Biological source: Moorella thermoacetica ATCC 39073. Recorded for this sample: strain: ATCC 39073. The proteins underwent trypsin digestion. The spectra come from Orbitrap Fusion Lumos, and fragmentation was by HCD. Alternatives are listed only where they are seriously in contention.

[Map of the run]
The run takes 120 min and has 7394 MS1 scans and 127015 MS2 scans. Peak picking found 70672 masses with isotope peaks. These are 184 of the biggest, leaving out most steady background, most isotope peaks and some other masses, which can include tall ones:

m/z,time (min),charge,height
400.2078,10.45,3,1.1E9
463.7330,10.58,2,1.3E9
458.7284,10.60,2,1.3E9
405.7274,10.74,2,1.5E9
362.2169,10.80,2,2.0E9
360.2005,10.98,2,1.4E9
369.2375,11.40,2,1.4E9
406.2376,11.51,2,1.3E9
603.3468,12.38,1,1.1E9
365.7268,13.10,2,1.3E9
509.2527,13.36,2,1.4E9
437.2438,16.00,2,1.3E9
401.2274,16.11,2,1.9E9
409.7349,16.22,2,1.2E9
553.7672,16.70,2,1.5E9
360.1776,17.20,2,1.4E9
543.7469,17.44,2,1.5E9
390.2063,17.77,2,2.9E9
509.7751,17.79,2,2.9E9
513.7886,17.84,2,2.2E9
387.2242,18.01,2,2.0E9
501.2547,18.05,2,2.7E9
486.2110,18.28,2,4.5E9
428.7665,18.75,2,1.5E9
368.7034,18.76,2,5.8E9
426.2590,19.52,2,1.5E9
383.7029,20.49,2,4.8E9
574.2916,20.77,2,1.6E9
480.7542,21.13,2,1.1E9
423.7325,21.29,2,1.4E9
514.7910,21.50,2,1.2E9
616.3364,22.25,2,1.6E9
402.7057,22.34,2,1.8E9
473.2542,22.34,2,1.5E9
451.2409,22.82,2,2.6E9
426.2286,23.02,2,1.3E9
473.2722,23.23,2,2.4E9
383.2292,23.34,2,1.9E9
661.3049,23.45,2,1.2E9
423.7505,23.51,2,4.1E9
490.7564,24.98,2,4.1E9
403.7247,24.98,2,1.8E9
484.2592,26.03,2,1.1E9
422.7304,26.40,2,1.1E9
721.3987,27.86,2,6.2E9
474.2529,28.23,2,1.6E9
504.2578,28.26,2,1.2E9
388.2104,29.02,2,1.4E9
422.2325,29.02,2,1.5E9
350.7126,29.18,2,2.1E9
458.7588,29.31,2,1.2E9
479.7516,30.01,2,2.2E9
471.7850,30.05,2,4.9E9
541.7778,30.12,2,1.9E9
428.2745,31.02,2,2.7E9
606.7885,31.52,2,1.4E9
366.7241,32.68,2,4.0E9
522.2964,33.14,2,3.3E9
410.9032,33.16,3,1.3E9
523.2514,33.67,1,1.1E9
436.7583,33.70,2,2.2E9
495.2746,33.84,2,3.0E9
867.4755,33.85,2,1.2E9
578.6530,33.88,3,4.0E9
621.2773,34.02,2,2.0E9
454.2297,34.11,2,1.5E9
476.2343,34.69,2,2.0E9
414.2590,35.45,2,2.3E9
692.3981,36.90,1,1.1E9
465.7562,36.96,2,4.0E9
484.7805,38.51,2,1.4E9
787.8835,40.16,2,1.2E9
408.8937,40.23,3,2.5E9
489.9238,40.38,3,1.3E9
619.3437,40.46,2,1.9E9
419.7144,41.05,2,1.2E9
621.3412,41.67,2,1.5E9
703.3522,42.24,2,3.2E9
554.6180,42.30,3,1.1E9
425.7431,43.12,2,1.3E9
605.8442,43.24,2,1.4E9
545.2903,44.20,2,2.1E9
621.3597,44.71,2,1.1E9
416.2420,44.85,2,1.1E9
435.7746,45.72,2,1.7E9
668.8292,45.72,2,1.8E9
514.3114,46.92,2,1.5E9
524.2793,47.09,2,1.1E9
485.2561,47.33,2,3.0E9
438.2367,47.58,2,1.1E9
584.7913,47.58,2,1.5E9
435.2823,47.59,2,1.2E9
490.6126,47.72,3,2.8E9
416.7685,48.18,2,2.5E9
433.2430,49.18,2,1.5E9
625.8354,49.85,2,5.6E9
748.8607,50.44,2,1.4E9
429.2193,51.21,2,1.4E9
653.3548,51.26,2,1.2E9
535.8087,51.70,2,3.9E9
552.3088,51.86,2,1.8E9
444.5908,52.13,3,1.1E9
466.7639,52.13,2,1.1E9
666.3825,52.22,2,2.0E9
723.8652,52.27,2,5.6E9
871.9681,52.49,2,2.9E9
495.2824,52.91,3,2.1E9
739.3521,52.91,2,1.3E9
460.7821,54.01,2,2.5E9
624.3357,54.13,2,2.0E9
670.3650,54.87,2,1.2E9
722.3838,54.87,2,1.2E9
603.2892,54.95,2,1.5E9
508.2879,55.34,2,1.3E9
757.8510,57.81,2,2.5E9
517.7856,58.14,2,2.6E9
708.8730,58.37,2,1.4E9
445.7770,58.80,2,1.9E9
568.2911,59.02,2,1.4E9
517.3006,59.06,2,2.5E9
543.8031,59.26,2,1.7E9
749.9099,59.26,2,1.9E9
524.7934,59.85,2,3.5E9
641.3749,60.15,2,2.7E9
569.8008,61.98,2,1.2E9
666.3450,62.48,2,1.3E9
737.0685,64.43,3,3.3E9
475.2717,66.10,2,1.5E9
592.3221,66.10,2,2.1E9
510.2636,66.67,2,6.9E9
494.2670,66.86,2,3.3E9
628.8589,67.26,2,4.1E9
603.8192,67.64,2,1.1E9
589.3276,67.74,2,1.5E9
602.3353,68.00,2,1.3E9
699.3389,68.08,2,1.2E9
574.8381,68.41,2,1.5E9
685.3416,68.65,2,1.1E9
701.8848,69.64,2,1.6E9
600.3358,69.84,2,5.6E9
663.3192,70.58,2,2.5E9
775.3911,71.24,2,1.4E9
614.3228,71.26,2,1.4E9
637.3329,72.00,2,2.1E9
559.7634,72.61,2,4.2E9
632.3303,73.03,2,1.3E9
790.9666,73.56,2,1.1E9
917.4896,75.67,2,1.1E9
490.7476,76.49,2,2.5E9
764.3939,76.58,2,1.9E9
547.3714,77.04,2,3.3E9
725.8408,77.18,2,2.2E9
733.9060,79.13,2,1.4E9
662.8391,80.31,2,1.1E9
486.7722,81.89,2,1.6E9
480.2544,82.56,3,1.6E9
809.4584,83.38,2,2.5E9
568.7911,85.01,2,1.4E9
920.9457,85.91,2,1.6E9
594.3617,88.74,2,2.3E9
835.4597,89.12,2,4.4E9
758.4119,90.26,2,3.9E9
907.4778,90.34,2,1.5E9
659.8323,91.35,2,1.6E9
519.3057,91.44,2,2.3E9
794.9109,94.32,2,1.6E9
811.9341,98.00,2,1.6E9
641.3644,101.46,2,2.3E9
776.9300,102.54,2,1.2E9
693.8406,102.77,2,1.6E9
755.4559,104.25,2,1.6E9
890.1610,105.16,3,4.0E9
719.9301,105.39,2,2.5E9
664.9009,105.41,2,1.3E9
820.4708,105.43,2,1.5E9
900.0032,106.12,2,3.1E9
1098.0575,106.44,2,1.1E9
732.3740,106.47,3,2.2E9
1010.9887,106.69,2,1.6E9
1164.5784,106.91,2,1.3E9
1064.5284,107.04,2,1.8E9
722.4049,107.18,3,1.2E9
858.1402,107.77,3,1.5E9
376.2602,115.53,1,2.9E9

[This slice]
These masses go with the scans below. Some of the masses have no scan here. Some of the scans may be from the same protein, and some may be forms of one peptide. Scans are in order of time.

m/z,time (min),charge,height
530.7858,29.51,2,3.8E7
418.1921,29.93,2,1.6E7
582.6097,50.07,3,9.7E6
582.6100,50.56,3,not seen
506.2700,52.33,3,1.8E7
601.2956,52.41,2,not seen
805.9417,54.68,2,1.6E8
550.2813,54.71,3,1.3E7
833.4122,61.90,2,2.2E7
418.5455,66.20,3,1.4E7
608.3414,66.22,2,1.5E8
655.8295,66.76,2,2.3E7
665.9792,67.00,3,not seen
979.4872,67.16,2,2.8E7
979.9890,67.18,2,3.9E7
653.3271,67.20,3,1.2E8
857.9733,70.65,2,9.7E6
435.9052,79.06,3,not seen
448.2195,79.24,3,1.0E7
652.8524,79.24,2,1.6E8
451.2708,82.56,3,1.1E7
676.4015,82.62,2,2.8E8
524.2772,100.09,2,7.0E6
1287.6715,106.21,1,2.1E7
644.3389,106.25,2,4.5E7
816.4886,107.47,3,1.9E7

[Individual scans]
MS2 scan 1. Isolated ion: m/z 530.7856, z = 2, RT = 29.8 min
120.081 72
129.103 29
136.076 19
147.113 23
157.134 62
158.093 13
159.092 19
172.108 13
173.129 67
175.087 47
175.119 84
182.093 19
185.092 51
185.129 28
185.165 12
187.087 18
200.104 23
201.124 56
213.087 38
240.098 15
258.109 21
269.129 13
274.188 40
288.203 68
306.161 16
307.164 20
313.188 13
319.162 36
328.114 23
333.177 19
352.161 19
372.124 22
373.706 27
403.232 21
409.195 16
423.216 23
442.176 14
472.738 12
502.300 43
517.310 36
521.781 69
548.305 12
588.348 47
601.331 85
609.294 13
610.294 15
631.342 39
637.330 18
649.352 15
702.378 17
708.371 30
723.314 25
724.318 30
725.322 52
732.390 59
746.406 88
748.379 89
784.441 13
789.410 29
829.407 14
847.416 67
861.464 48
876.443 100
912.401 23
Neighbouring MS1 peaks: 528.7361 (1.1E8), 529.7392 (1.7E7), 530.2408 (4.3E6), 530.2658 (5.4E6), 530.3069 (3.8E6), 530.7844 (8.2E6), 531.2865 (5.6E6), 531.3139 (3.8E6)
Rank 1: QAIC[+57.0215]ASLAAR
Estimated confidence: probable
Source protein: Aminotransferase (Moth_1490, Q2RIE0)
Interpreted peaks: 175.119 (y1); 517.310 (y5); 588.348 (y6); 748.379 (y7); 861.464 (y8); 200.104 (b2); 313.188 (b3); 158.093 (y1-NH3); 182.093 (b2-H2O); 172.108 (a2); 521.781 (precursor-H2O++)

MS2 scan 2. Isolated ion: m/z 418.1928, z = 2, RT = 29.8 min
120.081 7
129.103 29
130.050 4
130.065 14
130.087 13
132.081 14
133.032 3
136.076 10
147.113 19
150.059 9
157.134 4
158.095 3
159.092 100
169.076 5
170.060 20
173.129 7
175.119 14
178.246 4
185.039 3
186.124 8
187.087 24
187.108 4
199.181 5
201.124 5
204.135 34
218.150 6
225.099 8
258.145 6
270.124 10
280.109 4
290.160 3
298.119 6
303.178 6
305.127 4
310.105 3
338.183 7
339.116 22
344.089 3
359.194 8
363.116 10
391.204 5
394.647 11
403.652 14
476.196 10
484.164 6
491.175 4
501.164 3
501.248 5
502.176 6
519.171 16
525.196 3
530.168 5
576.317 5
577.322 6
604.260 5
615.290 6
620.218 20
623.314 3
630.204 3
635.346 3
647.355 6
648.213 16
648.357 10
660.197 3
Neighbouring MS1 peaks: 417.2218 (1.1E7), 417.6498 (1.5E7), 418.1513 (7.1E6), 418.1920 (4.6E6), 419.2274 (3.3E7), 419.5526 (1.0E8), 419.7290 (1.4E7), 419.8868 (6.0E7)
Rank 1: HSLYNAM
Estimated confidence: likely
Source protein: Aminotransferase (Moth_1490, Q2RIE0), if the peptide is right
Interpreted peaks: 150.059 (y1); 225.099 (b2); 338.183 (b3); 501.248 (b4); 615.290 (b5); 136.076 (Imm-Y)

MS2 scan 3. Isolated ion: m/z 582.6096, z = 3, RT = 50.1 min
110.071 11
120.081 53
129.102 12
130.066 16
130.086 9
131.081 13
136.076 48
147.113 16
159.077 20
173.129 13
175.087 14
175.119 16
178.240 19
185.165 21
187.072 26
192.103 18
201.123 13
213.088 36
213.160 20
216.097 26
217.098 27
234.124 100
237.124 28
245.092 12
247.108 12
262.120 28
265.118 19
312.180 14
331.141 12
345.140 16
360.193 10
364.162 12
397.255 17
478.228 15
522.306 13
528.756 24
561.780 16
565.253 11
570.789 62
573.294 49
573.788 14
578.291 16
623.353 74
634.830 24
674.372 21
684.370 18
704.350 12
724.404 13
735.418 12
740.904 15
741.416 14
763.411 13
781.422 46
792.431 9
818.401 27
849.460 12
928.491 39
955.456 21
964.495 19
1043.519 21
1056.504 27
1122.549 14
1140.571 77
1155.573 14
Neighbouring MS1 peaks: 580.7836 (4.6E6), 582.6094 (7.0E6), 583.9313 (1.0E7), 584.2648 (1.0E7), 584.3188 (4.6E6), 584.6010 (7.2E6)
Rank 1: NFSAGEPDFGTPEHIK
Estimated confidence: confident
Source protein: Aminotransferase (Moth_1490, Q2RIE0)
Interpreted peaks: 147.113 (y1); 397.255 (y3); 623.353 (y5); 312.180 (y5++); 724.404 (y6); 781.422 (y7); 928.491 (y8); 1043.519 (y9); 1140.571 (y10); 570.789 (y10++); 262.120 (b2); 129.102 (y1-H2O); 130.086 (y1-NH3); 763.411 (y7-H2O); 561.780 (y10-H2O++); 245.092 (b2-NH3); 331.141 (b3-H2O); 234.124 (a2); 131.081 (internal SA-CO); 159.077 (internal SA); 187.072 (internal GE); 213.088 (internal PD); 216.097 (internal SAG); 345.140 (internal SAGE); 364.162 (internal PEH); 110.071 (Imm-H); 120.081 (Imm-F)

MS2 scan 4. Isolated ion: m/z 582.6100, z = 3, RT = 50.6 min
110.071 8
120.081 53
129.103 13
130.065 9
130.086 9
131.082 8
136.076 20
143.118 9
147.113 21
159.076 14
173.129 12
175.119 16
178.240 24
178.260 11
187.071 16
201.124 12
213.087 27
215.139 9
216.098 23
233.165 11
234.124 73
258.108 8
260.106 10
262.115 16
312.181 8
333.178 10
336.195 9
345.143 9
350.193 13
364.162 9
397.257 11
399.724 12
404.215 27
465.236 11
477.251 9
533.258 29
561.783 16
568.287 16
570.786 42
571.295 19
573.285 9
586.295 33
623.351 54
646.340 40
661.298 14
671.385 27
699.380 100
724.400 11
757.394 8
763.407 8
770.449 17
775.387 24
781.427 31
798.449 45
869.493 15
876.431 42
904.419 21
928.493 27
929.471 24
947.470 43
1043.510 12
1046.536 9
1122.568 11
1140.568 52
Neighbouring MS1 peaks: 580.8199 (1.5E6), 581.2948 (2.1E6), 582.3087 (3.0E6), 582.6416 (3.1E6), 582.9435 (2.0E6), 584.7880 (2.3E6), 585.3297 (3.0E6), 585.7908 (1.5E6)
Same precursor as scan 3 and at about the same time. Recurring here: scan 3's y5, y5++, y6, y7, y8, y9, y10 and y10++.
Rank 1: NFSAGEPDFGTPEHIK
Estimated confidence: confident
Source protein: Aminotransferase (Moth_1490, Q2RIE0)
Interpreted peaks: 147.113 (y1); 397.257 (y3); 623.351 (y5); 312.181 (y5++); 724.400 (y6); 781.427 (y7); 928.493 (y8); 1043.510 (y9); 1140.568 (y10); 570.786 (y10++); 262.115 (b2); 129.103 (y1-H2O); 130.086 (y1-NH3); 763.407 (y7-H2O); 1122.568 (y10-H2O); 561.783 (y10-H2O++); 234.124 (a2); 216.098 (internal SAG); 258.108 (internal AGE); 345.143 (internal SAGE); 364.162 (internal PEH); 110.071 (Imm-H); 120.081 (Imm-F)

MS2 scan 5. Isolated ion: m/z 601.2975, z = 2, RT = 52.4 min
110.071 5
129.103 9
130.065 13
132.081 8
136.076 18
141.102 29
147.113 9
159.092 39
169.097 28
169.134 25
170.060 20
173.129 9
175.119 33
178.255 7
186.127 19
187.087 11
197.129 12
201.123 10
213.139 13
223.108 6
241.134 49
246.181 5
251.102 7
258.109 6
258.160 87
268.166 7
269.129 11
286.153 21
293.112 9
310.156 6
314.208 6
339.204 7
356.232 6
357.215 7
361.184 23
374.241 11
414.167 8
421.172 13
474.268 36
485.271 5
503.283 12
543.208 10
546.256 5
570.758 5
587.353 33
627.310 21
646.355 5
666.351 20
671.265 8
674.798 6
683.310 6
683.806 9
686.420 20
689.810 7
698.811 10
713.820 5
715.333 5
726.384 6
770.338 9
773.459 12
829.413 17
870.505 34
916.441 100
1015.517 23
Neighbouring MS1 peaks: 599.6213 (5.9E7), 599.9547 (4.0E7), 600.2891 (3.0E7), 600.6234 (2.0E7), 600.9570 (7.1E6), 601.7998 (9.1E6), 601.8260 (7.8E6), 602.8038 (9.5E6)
Rank 1: WVSYYEQVK
Estimated confidence: confident
Source protein: Aminotransferase (Moth_1490, Q2RIE0)
Interpreted peaks: 147.113 (y1); 246.181 (y2); 374.241 (y3); 503.283 (y4); 666.351 (y5); 829.413 (y6); 916.441 (y7); 1015.517 (y8); 286.153 (b2); 129.103 (y1-H2O); 356.232 (y3-H2O); 357.215 (y3-NH3); 485.271 (y4-H2O); 258.160 (a2); 414.167 (internal SYY); 421.172 (internal YEQ); 543.208 (internal SYYE); 136.076 (Imm-Y); 159.092 (Imm-W)

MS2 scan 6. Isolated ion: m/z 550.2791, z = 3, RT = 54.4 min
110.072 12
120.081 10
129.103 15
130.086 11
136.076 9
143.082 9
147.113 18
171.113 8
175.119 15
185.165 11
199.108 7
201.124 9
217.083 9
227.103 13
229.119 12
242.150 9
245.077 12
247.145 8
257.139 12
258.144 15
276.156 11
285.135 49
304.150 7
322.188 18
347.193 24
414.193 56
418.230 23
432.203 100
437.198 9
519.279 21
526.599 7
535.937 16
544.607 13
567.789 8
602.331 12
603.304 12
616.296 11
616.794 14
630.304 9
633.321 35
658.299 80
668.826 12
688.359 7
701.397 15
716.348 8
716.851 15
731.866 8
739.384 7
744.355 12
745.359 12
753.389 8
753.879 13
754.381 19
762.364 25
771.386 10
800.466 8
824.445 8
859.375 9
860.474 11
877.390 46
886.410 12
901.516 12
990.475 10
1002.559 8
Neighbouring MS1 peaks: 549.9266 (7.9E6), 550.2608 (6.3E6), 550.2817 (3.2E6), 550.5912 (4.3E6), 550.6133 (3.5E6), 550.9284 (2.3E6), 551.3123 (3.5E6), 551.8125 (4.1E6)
Rank 1: no confident match

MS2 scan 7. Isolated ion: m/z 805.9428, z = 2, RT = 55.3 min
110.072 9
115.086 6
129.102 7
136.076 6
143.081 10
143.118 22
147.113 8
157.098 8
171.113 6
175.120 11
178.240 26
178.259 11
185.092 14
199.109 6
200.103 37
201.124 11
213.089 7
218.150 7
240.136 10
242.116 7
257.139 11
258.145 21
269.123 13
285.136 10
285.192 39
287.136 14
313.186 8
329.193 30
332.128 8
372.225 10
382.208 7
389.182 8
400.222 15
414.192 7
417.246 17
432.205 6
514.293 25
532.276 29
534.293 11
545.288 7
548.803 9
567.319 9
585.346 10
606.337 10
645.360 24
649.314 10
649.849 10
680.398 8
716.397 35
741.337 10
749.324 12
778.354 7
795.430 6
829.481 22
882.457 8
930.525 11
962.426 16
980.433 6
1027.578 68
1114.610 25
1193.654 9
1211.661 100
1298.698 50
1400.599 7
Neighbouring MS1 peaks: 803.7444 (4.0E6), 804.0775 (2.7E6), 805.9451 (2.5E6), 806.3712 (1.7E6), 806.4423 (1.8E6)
Rank 1: AAGISPSPTLAIDAQAK
Estimated confidence: confident
Source protein: Aminotransferase (Moth_1490, Q2RIE0)
Interpreted peaks: 147.113 (y1); 218.150 (y2); 417.246 (y4); 532.276 (y5); 645.360 (y6); 716.397 (y7); 829.481 (y8); 930.525 (y9); 1027.578 (y10); 514.293 (y10++); 1114.610 (y11); 1211.661 (y12); 606.337 (y12++); 1298.698 (y13); 649.849 (y13++); 143.081 (b2); 200.103 (b3); 313.186 (b4); 400.222 (b5); 129.102 (y1-H2O); 201.124 (y2-NH3); 548.803 (y11-H2O++); 1193.654 (y12-H2O); 382.208 (b5-H2O); 115.086 (a2); 285.192 (a4); 372.225 (a5); 143.118 (internal GI-CO); 157.098 (internal SP-CO); 171.113 (internal GI); 185.092 (internal SP); 199.109 (internal PT); 240.136 (internal GIS-H2O); 258.145 (internal GIS)

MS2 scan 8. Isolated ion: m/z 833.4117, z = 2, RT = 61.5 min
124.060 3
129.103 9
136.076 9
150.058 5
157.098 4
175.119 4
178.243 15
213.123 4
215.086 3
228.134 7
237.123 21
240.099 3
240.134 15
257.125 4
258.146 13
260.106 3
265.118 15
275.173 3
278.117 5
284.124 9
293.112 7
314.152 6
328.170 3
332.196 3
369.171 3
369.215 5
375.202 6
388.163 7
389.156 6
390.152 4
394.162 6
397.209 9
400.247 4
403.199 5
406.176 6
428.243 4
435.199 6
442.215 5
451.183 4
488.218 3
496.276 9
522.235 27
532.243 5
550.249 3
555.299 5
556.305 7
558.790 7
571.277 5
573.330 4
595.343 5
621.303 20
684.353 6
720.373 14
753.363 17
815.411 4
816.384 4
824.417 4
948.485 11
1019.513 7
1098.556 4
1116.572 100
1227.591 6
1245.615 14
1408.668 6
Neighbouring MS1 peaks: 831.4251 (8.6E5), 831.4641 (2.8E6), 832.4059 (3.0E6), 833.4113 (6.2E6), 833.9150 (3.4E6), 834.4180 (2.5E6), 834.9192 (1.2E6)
Rank 1: GVTYEPADIVVSC[+57.0215]GAK
Estimated confidence: confident
Source protein: Aminotransferase (Moth_1490, Q2RIE0)
Interpreted peaks: 275.173 (y3); 435.199 (y4); 522.235 (y5); 621.303 (y6); 720.373 (y7); 948.485 (y9); 1019.513 (y10); 1116.572 (y11); 558.790 (y11++); 1245.615 (y12); 1408.668 (y13); 157.098 (b2); 258.146 (b3); 550.249 (b5); 1098.556 (y11-H2O); 1227.591 (y12-H2O); 240.134 (b3-H2O); 403.199 (b4-H2O); 532.243 (b5-H2O); 129.103 (a2); 824.417 (precursor-H2O++); 237.123 (internal TY-CO); 265.118 (internal TY); 284.124 (internal PAD); 293.112 (internal YE); 394.162 (internal TYE); 397.209 (internal PADI); 496.276 (internal PADIV); 595.343 (internal PADIVV); 136.076 (Imm-Y)

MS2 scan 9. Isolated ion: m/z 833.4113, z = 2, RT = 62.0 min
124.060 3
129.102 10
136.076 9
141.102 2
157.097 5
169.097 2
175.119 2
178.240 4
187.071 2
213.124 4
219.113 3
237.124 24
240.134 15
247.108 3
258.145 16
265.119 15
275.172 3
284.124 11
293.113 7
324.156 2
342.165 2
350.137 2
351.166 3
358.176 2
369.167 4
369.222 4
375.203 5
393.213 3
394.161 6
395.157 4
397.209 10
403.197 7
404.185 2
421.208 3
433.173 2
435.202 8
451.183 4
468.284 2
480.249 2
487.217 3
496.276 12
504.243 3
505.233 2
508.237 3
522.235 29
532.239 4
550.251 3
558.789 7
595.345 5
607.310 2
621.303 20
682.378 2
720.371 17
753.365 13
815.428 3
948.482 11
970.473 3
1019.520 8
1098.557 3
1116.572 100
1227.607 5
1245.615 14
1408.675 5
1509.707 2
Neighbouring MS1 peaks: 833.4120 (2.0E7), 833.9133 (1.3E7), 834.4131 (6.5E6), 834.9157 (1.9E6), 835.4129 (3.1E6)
The same precursor as scan 8 and at about the same time. Shared peaks include scan 8's y6, y7, y9, y10, y11, y11++, y12 and y13.
Rank 1: GVTYEPADIVVSC[+57.0215]GAK
Estimated confidence: confident
Source protein: Aminotransferase (Moth_1490, Q2RIE0)
Interpreted peaks: 275.172 (y3); 435.202 (y4); 522.235 (y5); 621.303 (y6); 720.371 (y7); 948.482 (y9); 1019.520 (y10); 1116.572 (y11); 558.789 (y11++); 1245.615 (y12); 1408.675 (y13); 157.097 (b2); 258.145 (b3); 421.208 (b4); 550.251 (b5); 1098.557 (y11-H2O); 1227.607 (y12-H2O); 240.134 (b3-H2O); 403.197 (b4-H2O); 532.239 (b5-H2O); 129.102 (a2); 393.213 (a4); 141.102 (internal PA-CO); 169.097 (internal PA); 187.071 (internal AD); 237.124 (internal TY-CO); 247.108 (internal TY-H2O); 265.119 (internal TY); 284.124 (internal PAD); 293.113 (internal YE); 394.161 (internal TYE); 397.209 (internal PADI); 496.276 (internal PADIV); 595.345 (internal PADIVV); 136.076 (Imm-Y)

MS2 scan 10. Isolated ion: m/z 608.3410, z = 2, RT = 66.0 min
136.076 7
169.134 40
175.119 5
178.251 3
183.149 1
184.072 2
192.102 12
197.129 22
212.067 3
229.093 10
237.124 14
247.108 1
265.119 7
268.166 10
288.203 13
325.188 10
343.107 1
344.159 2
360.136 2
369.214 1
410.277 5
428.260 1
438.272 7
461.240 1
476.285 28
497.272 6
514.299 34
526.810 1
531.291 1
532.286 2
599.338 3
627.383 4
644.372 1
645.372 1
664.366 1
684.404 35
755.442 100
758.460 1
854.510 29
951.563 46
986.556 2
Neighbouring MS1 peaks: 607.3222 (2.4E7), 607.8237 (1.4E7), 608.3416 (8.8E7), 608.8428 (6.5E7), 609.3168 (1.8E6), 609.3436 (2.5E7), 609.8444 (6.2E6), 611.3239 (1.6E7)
Rank 1: YTPVAGIPELR
Estimated confidence: confident
Source protein: Aminotransferase (Moth_1490, Q2RIE0)
Interpreted peaks: 175.119 (y1); 288.203 (y2); 514.299 (y4); 627.383 (y5); 684.404 (y6); 755.442 (y7); 854.510 (y8); 951.563 (y9); 476.285 (y9++); 526.810 (y10++); 265.119 (b2); 461.240 (b4); 497.272 (y4-NH3); 247.108 (b2-H2O); 344.159 (b3-H2O); 237.124 (a2); 599.338 (precursor-H2O++); 169.134 (internal PV-CO); 197.129 (internal PV); 268.166 (internal PVA); 325.188 (internal PVAG); 369.214 (internal TPVA); 438.272 (internal PVAGI); 136.076 (Imm-Y)

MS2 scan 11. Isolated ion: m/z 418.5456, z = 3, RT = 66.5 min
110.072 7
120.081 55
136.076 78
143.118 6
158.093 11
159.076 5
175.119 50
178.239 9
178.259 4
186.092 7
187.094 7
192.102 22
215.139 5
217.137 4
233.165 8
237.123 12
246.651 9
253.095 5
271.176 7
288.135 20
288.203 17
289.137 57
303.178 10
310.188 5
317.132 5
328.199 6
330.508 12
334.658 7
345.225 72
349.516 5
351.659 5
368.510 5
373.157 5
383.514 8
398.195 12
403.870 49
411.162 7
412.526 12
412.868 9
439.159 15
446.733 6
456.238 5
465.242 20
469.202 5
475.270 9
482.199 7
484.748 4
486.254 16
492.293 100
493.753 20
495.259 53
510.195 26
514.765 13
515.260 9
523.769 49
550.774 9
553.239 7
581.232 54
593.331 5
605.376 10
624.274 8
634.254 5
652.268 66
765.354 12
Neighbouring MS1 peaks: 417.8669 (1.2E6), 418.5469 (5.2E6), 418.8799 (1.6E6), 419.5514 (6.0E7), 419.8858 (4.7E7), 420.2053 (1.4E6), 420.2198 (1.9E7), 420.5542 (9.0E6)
Rank 1: YTPVAGIPELR, carrying a calcium ion in place of two protons (+37.947 Da) at an undetermined site
Estimated confidence: possible
Source protein: Aminotransferase (Moth_1490, Q2RIE0), if the peptide is right
Interpreted peaks: 175.119 (y1); 288.203 (y2); 446.733 (y8++); 495.259 (y9++); 330.508 (y9+++); 158.093 (y1-NH3); 271.176 (y2-NH3); 486.254 (y9-H2O++); 237.123 (a2); 412.868 (precursor-NH3+++); 136.076 (Imm-Y)

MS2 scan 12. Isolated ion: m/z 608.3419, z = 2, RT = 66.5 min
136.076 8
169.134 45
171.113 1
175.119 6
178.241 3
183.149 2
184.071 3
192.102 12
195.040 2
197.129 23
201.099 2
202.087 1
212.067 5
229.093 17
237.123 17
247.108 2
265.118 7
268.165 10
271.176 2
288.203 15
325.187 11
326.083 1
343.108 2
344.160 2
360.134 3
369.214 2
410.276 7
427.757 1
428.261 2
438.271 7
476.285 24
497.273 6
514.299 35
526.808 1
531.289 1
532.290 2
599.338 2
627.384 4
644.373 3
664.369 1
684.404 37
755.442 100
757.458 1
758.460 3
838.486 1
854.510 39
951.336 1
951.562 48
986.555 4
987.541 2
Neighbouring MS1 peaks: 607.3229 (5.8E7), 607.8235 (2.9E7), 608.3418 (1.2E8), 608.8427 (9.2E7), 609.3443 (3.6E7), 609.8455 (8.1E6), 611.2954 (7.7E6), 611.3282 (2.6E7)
Same precursor as scan 10 and at about the same time. Recurring here: scan 10's y4, y5, y6, y7, y8, y9, y9++ and y10++.
Rank 1: YTPVAGIPELR
Estimated confidence: confident
Source protein: Aminotransferase (Moth_1490, Q2RIE0)
Interpreted peaks: 175.119 (y1); 288.203 (y2); 514.299 (y4); 627.384 (y5); 684.404 (y6); 755.442 (y7); 854.510 (y8); 427.757 (y8++); 951.562 (y9); 476.285 (y9++); 526.808 (y10++); 265.118 (b2); 271.176 (y2-NH3); 497.273 (y4-NH3); 247.108 (b2-H2O); 344.160 (b3-H2O); 237.123 (a2); 599.338 (precursor-H2O++); 169.134 (internal PV-CO); 171.113 (internal VA); 197.129 (internal PV); 268.165 (internal PVA); 325.187 (internal PVAG); 369.214 (internal TPVA); 438.271 (internal PVAGI); 136.076 (Imm-Y)
Likely also present: NNMPILNEIR (2+), giving 229.093 (b2); 360.134 (b3); 531.289 (y4); 644.373 (y5); 757.458 (y6)

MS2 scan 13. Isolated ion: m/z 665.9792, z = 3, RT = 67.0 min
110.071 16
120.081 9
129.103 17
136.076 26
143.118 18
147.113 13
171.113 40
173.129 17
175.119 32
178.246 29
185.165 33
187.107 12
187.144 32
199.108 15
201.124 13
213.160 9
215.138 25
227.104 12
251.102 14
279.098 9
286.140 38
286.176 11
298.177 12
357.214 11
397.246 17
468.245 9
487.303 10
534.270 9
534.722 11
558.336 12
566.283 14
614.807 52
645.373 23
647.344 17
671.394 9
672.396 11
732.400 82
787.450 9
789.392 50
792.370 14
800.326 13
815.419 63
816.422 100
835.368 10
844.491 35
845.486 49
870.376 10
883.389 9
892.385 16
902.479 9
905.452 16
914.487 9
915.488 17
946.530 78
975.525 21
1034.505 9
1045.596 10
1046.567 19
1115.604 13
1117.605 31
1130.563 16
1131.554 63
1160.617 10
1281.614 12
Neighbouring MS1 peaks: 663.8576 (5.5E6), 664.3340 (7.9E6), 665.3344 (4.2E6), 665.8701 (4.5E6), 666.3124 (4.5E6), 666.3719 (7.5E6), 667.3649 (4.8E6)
Rank 1: VINFSAGEPDFGTPEHIK, carrying a potassium ion in place of a proton (+37.956 Da) at an undetermined site
Estimated confidence: unlikely
Source protein: Aminotransferase (Moth_1490, Q2RIE0), if the peptide is right
Interpreted peaks: 147.113 (y1); 835.368 (y15++); 892.385 (y16++); 213.160 (b2); 129.103 (y1-H2O); 883.389 (y16-H2O++); 185.165 (a2); 110.071 (Imm-H); 120.081 (Imm-F)

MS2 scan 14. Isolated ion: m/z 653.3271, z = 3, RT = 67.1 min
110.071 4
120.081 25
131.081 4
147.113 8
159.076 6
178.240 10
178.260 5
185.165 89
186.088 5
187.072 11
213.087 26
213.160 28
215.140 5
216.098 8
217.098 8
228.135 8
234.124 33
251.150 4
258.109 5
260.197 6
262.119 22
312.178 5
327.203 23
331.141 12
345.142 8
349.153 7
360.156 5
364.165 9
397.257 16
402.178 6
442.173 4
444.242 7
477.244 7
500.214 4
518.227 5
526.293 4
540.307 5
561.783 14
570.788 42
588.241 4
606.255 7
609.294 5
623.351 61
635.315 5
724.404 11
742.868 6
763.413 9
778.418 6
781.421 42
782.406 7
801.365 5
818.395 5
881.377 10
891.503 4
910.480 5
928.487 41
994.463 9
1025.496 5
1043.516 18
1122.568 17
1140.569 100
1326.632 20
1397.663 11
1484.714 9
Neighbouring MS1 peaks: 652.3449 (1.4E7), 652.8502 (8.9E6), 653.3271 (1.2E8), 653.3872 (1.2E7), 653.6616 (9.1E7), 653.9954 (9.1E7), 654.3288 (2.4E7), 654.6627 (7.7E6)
Against scan 4, the neutral mass is about 212.15 Da heavier. Shared peaks include that scan's y5, y5++, y6, y7, y8, y9, y10 and y10++.
Rank 1: VINFSAGEPDFGTPEHIK
Estimated confidence: confident
Source protein: Aminotransferase (Moth_1490, Q2RIE0)
Interpreted peaks: 147.113 (y1); 260.197 (y2); 397.257 (y3); 526.293 (y4); 623.351 (y5); 312.178 (y5++); 724.404 (y6); 781.421 (y7); 928.487 (y8); 1043.516 (y9); 1140.569 (y10); 570.788 (y10++); 635.315 (y11++); 1326.632 (y12); 1397.663 (y13); 1484.714 (y14); 213.160 (b2); 327.203 (b3); 818.395 (b8); 763.413 (y7-H2O); 910.480 (y8-H2O); 1025.496 (y9-H2O); 1122.568 (y10-H2O); 561.783 (y10-H2O++); 185.165 (a2); 131.081 (internal SA-CO); 159.076 (internal SA); 187.072 (internal GE); 213.087 (internal PD); 216.098 (internal SAG); 228.135 (internal IN); 234.124 (internal NF-CO); 251.150 (internal HI); 258.109 (internal AGE); 262.119 (internal NF); 331.141 (internal NFS-H2O); 345.142 (internal SAGE); 349.153 (internal NFS); 360.156 (internal PDF); 477.244 (internal PEHI); 518.227 (internal PDFGT); 110.071 (Imm-H); 120.081 (Imm-F)

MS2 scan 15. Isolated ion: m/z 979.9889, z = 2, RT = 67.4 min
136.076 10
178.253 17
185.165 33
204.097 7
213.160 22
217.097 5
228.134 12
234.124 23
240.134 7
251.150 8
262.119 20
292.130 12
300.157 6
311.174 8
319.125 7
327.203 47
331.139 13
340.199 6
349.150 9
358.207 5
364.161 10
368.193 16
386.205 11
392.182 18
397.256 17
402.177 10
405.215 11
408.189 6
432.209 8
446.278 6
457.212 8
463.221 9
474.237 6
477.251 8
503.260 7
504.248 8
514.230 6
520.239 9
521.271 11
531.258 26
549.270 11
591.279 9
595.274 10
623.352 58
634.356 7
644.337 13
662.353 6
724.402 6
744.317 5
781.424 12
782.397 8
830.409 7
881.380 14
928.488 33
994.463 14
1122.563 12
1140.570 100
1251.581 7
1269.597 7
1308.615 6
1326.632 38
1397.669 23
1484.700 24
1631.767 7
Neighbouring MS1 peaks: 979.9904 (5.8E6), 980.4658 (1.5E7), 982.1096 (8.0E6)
Rank 1: VINFSAGEPDFGTPEHIK as its M+1 isotope
Estimated confidence: confident
Source protein: Aminotransferase (Moth_1490, Q2RIE0)
Interpreted peaks: 397.256 (y3); 623.352 (y5); 724.402 (y6); 781.424 (y7); 928.488 (y8); 1140.570 (y10); 1326.632 (y12); 1397.669 (y13); 1484.700 (y14); 1631.767 (y15); 213.160 (b2); 327.203 (b3); 1122.563 (y10-H2O); 1308.615 (y12-H2O); 185.165 (a2); 228.134 (internal IN); 234.124 (internal NF-CO); 251.150 (internal HI); 262.119 (internal NF); 331.139 (internal NFS-H2O); 349.150 (internal NFS); 364.161 (internal PEH)

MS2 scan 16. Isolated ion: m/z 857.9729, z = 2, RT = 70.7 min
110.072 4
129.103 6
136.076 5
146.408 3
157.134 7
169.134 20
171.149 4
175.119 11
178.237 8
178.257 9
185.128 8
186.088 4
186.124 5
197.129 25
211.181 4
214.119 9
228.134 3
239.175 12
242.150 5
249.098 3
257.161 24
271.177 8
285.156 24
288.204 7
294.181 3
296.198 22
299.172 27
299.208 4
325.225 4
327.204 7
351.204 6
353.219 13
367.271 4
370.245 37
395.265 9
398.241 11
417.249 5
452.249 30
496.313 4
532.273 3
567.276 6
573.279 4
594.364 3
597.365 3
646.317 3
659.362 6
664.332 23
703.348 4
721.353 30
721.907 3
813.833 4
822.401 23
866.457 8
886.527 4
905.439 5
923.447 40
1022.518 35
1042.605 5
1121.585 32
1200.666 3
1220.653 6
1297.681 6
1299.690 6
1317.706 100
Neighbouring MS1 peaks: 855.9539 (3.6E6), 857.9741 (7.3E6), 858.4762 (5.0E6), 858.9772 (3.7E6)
Rank 1: LAGGVPVVVTTGPDTGFK
Estimated confidence: confident
Source protein: Aminotransferase (Moth_1490, Q2RIE0)
Interpreted peaks: 294.181 (y2); 351.204 (y3); 452.249 (y4); 567.276 (y5); 664.332 (y6); 721.353 (y7); 822.401 (y8); 923.447 (y9); 1022.518 (y10); 1121.585 (y11); 1220.653 (y12); 1317.706 (y13); 659.362 (y13++); 185.128 (b2); 242.150 (b3); 299.172 (b4); 398.241 (b5); 594.364 (b7); 129.103 (y1-H2O); 646.317 (y6-H2O); 703.348 (y7-H2O); 905.439 (y9-H2O); 1299.690 (y13-H2O); 157.134 (a2); 271.177 (a4); 370.245 (a5); 169.134 (internal VP-CO); 186.088 (internal AGG); 197.129 (internal VP); 214.119 (internal GGV); 285.156 (internal AGGV); 296.198 (internal VPV); 353.219 (internal GVPV); 395.265 (internal VPVV); 496.313 (internal PVVVT); 597.365 (internal PVVVTT)

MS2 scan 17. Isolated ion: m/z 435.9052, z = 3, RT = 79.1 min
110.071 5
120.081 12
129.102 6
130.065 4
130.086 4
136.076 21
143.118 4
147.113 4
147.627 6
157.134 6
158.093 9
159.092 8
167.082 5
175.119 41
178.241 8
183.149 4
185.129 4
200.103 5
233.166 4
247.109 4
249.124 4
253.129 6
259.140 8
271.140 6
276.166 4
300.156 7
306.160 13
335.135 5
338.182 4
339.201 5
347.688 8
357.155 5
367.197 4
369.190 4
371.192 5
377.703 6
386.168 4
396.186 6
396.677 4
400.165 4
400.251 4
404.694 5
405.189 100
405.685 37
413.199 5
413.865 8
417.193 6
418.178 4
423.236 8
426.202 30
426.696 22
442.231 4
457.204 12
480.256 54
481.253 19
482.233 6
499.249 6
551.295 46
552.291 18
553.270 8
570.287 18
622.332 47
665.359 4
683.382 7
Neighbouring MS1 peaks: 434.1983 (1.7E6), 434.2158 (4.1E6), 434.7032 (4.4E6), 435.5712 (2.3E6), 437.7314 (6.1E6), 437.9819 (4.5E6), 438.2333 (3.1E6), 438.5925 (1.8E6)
Rank 1: QAAIDALAAGFTR as its M+1 isotope
Estimated confidence: confident
Source protein: Aminotransferase (Moth_1490, Q2RIE0)
Interpreted peaks: 175.119 (y1); 276.166 (y2); 423.236 (y3); 480.256 (y4); 551.295 (y5); 622.332 (y6); 200.103 (b2); 271.140 (b3); 499.249 (b5); 570.287 (b6); 683.382 (b7); 158.093 (y1-NH3); 259.140 (y2-NH3); 253.129 (b3-H2O); 367.197 (b4-NH3); 665.359 (b7-H2O); 300.156 (internal AID); 371.192 (internal AAID); 120.081 (Imm-F)

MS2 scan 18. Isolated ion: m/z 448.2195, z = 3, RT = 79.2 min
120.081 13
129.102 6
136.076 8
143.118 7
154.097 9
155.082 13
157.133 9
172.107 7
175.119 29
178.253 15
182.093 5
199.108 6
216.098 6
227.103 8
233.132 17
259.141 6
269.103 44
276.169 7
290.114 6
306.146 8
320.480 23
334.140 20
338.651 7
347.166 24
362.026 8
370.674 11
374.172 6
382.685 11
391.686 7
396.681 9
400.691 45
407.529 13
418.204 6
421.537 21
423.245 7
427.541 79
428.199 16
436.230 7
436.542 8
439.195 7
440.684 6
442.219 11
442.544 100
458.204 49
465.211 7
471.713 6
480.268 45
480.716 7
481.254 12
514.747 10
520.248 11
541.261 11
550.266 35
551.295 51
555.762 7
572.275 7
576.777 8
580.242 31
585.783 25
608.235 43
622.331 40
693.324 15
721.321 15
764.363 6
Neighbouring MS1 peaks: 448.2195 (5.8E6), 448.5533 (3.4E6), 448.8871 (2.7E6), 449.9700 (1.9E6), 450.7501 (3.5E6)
Rank 1: QAAIDALAAGFTR plus a calcium ion in place of two protons (+37.947 Da), site not determined
Estimated confidence: probable
Source protein: Aminotransferase (Moth_1490, Q2RIE0)
Interpreted peaks: 175.119 (y1); 276.169 (y2); 551.295 (y5); 622.331 (y6); 572.275 (y11++); 608.235 (b6); 721.321 (b7); 259.141 (y2-NH3); 182.093 (b2-H2O); 172.107 (a2); 580.242 (a6); 693.324 (a7); 442.219 (precursor-H2O+++); 442.544 (precursor-NH3+++); 306.146 (internal GFT); 120.081 (Imm-F)

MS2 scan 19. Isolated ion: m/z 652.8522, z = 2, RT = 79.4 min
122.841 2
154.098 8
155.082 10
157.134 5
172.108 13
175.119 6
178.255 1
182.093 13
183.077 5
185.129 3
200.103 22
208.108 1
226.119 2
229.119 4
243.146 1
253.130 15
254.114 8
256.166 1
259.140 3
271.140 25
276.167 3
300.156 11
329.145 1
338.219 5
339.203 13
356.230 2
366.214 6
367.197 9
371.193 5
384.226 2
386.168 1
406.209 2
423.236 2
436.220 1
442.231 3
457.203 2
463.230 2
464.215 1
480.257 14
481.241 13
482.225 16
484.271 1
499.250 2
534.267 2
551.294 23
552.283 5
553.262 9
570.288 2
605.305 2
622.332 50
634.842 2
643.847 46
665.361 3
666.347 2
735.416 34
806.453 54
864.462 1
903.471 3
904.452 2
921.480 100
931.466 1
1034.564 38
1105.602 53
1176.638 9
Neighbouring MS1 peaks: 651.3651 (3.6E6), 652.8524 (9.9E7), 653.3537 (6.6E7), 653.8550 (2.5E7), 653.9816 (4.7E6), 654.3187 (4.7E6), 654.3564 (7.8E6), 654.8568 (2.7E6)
Against scan 18, the neutral mass is about 37.95 Da lighter. The peaks in common include that scan's y1, y2, y5 and y6. Shifted by that mass: that scan's b6 to 570.288.
Rank 1: QAAIDALAAGFTR
Estimated confidence: confident
Source protein: Aminotransferase (Moth_1490, Q2RIE0)
Interpreted peaks: 175.119 (y1); 276.167 (y2); 423.236 (y3); 480.257 (y4); 551.294 (y5); 622.332 (y6); 735.416 (y7); 806.453 (y8); 921.480 (y9); 1034.564 (y10); 1105.602 (y11); 1176.638 (y12); 200.103 (b2); 271.140 (b3); 384.226 (b4); 499.250 (b5); 570.288 (b6); 259.140 (y2-NH3); 406.209 (y3-NH3); 463.230 (y4-NH3); 534.267 (y5-NH3); 605.305 (y6-NH3); 903.471 (y9-H2O); 904.452 (y9-NH3); 182.093 (b2-H2O); 183.077 (b2-NH3); 253.130 (b3-H2O); 254.114 (b3-NH3); 366.214 (b4-H2O); 367.197 (b4-NH3); 481.241 (b5-H2O); 482.225 (b5-NH3); 552.283 (b6-H2O); 553.262 (b6-NH3); 665.361 (b7-H2O); 666.347 (b7-NH3); 864.462 (b10-H2O); 172.108 (a2); 243.146 (a3); 356.230 (a4); 643.847 (precursor-H2O++); 157.134 (internal AI-CO); 185.129 (internal AI); 229.119 (internal ID); 256.166 (internal AAI); 300.156 (internal AID); 371.193 (internal AAID)

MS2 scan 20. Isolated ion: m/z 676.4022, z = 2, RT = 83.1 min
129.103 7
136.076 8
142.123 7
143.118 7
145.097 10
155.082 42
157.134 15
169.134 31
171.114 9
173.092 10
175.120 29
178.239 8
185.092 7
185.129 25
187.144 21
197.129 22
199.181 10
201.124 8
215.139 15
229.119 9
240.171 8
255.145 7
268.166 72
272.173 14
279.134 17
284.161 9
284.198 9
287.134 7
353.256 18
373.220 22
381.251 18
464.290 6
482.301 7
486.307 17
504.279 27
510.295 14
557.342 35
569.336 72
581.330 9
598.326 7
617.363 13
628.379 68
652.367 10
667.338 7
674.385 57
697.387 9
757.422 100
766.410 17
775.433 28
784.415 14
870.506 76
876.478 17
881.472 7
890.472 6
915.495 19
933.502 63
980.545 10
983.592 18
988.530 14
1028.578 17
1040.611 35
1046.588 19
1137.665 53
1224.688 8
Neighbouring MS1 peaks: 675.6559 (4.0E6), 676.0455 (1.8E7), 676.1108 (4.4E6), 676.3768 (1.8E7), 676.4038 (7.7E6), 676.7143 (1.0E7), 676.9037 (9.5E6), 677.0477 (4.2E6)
Rank 1: LTPGLLEAAITPR
Estimated confidence: confident
Source protein: Aminotransferase (Moth_1490, Q2RIE0)
Interpreted peaks: 175.120 (y1); 272.173 (y2); 373.220 (y3); 486.307 (y4); 557.342 (y5); 628.379 (y6); 757.422 (y7); 870.506 (y8); 983.592 (y9); 1040.611 (y10); 1137.665 (y11); 569.336 (y11++); 215.139 (b2); 482.301 (b5); 255.145 (y2-NH3); 197.129 (b2-H2O); 464.290 (b5-H2O); 187.144 (a2); 284.198 (a3); 143.118 (internal GL-CO); 155.082 (internal PG); 157.134 (internal AI-CO); 171.114 (internal GL); 185.129 (internal AI); 268.166 (internal PGL); 381.251 (internal PGLL); 510.295 (internal PGLLE); 581.330 (internal PGLLEA)

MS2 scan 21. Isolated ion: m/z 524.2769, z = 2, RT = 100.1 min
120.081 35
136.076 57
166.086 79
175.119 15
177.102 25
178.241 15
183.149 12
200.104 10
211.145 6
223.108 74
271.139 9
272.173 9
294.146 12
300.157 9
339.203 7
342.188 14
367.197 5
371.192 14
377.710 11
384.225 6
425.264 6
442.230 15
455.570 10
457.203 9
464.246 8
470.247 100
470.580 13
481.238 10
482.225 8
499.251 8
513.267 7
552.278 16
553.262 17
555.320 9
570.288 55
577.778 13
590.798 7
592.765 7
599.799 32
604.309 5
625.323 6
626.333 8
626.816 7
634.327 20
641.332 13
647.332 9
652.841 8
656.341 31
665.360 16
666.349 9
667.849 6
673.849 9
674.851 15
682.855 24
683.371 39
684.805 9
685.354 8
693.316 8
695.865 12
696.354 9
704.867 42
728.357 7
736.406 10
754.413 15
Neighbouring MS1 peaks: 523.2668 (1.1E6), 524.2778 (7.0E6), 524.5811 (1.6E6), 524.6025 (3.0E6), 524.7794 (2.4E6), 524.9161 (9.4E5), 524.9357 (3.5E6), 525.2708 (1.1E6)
Compared with scan 19, this peptide measures about 257.15 Da lighter. Shared peaks include that scan's b2, b3, b4, b5 and b6. Moved by the same mass: scan 19's y3 to 166.086 (y1 here), y4 to 223.108 (y2 here), y5 to 294.146 (y3 here).
Rank 1: QAAIDALAAGF
Estimated confidence: confident
Source protein: Aminotransferase (Moth_1490, Q2RIE0)
Interpreted peaks: 166.086 (y1); 223.108 (y2); 294.146 (y3); 200.104 (b2); 271.139 (b3); 384.225 (b4); 499.251 (b5); 570.288 (b6); 683.371 (b7); 754.413 (b8); 367.197 (b4-NH3); 481.238 (b5-H2O); 482.225 (b5-NH3); 552.278 (b6-H2O); 553.262 (b6-NH3); 665.360 (b7-H2O); 666.349 (b7-NH3); 736.406 (b8-H2O); 300.157 (internal AID); 371.192 (internal AAID); 120.081 (Imm-F)

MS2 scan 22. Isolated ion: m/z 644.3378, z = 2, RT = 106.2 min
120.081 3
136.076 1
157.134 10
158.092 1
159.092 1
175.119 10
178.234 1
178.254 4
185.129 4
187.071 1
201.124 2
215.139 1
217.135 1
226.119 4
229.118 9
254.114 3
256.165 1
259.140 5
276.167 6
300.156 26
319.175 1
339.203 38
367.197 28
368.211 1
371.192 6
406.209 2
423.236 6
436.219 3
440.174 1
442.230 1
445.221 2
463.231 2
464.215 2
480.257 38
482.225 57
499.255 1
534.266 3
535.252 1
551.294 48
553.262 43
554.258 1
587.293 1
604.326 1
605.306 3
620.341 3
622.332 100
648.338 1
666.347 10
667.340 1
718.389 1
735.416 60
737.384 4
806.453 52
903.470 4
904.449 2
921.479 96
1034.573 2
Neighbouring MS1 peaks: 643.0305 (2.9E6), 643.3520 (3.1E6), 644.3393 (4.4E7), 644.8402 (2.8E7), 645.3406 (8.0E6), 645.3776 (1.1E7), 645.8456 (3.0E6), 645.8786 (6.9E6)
Against scan 19, this peptide measures about 17.03 Da lighter. Shared peaks include scan 19's y3, y4, y5, y6, y7, y8, y9 and y10. Shifted by that mass: scan 19's b3 to 254.114, b4 to 367.197, b5 to 482.225, b6 to 553.262.
Rank 1: [-17.0265]-QAAIDALAAGFTR
Estimated confidence: confident
Source protein: Aminotransferase (Moth_1490, Q2RIE0)
Interpreted peaks: 175.119 (y1); 276.167 (y2); 423.236 (y3); 480.257 (y4); 551.294 (y5); 622.332 (y6); 735.416 (y7); 368.211 (y7++); 806.453 (y8); 921.479 (y9); 1034.573 (y10); 254.114 (b3); 367.197 (b4); 482.225 (b5); 553.262 (b6); 666.347 (b7); 737.384 (b8); 158.092 (y1-NH3); 259.140 (y2-NH3); 406.209 (y3-NH3); 463.231 (y4-NH3); 534.266 (y5-NH3); 604.326 (y6-H2O); 605.306 (y6-NH3); 718.389 (y7-NH3); 903.470 (y9-H2O); 904.449 (y9-NH3); 464.215 (b5-H2O); 535.252 (b6-H2O); 648.338 (b7-H2O); 226.119 (a3); 339.203 (a4); 157.134 (internal AI-CO); 185.129 (internal AI); 187.071 (internal DA); 201.124 (internal ID-CO); 229.118 (internal ID); 256.165 (internal AAI); 300.156 (internal AID); 371.192 (internal AAID); 120.081 (Imm-F)

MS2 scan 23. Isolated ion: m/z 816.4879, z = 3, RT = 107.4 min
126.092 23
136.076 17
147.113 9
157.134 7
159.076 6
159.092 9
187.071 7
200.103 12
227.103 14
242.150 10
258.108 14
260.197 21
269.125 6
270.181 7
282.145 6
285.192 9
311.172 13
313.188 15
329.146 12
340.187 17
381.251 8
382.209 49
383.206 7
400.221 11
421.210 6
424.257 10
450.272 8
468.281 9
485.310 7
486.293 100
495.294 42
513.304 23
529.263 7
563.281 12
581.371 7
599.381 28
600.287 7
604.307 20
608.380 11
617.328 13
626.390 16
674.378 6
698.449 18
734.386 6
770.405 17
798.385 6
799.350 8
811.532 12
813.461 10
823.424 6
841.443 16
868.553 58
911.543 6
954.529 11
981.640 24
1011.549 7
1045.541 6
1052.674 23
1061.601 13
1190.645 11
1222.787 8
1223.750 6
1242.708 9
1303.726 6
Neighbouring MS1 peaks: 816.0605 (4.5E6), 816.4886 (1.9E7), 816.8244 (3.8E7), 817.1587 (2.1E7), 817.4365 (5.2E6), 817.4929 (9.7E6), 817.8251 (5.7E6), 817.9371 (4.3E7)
Rank 1: no peptide assigned
A peptide near this m/z would explain some peaks: DAAALEGENLAALVFK (2+), giving 147.113 (y1); 187.071 (b2); 258.108 (b3); 329.146 (b4); 1061.601 (y10); 1190.645 (y11); 1303.726 (y12)

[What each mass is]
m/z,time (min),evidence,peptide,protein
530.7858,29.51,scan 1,QAIC[+57.0215]ASLAAR,Aminotransferase (Q2RIE0)
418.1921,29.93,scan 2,HSLYNAM (uncertain),"Aminotransferase (Q2RIE0), if the peptide is right"
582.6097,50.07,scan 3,NFSAGEPDFGTPEHIK,Aminotransferase (Q2RIE0)
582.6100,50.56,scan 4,NFSAGEPDFGTPEHIK,Aminotransferase (Q2RIE0)
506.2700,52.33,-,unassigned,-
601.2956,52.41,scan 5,WVSYYEQVK,Aminotransferase (Q2RIE0)
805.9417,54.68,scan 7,AAGISPSPTLAIDAQAK,Aminotransferase (Q2RIE0)
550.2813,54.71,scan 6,unassigned,-
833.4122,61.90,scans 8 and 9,GVTYEPADIVVSC[+57.0215]GAK,Aminotransferase (Q2RIE0)
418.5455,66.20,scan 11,"YTPVAGIPELR and a calcium ion in place of two protons (+37.947 Da), position not fixed by the fragments (only a guess)","Aminotransferase (Q2RIE0), if the peptide is right"
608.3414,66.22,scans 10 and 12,YTPVAGIPELR,Aminotransferase (Q2RIE0)
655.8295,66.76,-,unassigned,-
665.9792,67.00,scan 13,"VINFSAGEPDFGTPEHIK and a potassium ion in place of a proton (+37.956 Da), position not fixed by the fragments (only a guess)","Aminotransferase (Q2RIE0), if the peptide is right"
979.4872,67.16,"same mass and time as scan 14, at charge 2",VINFSAGEPDFGTPEHIK,Aminotransferase (Q2RIE0)
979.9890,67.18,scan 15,VINFSAGEPDFGTPEHIK as its M+1 isotope,Aminotransferase (Q2RIE0)
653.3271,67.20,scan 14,VINFSAGEPDFGTPEHIK,Aminotransferase (Q2RIE0)
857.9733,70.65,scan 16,LAGGVPVVVTTGPDTGFK,Aminotransferase (Q2RIE0)
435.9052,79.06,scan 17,QAAIDALAAGFTR as its M+1 isotope,Aminotransferase (Q2RIE0)
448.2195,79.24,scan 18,QAAIDALAAGFTR + a calcium ion in place of two protons (+37.947 Da) (site open),Aminotransferase (Q2RIE0)
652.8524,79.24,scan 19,QAAIDALAAGFTR,Aminotransferase (Q2RIE0)
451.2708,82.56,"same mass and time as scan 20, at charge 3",LTPGLLEAAITPR,Aminotransferase (Q2RIE0)
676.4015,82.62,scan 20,LTPGLLEAAITPR,Aminotransferase (Q2RIE0)
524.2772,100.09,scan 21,QAAIDALAAGF,Aminotransferase (Q2RIE0)
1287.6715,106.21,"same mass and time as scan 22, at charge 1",[-17.0265]-QAAIDALAAGFTR,Aminotransferase (Q2RIE0)
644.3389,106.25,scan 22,[-17.0265]-QAAIDALAAGFTR,Aminotransferase (Q2RIE0)
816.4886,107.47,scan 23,unassigned,-

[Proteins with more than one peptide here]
- Scans 1, 3, 4, 5, 7, 8, 9, 10, 12, 14, 15, 16, 17, 18, 19, 20, 21 and 22: 11 peptides of Aminotransferase (Moth_1490, Q2RIE0). These scans cover residues 7-23, 32-99 and 123-162 of its 396 residues. Scans 2, 11 and 13 may belong here too.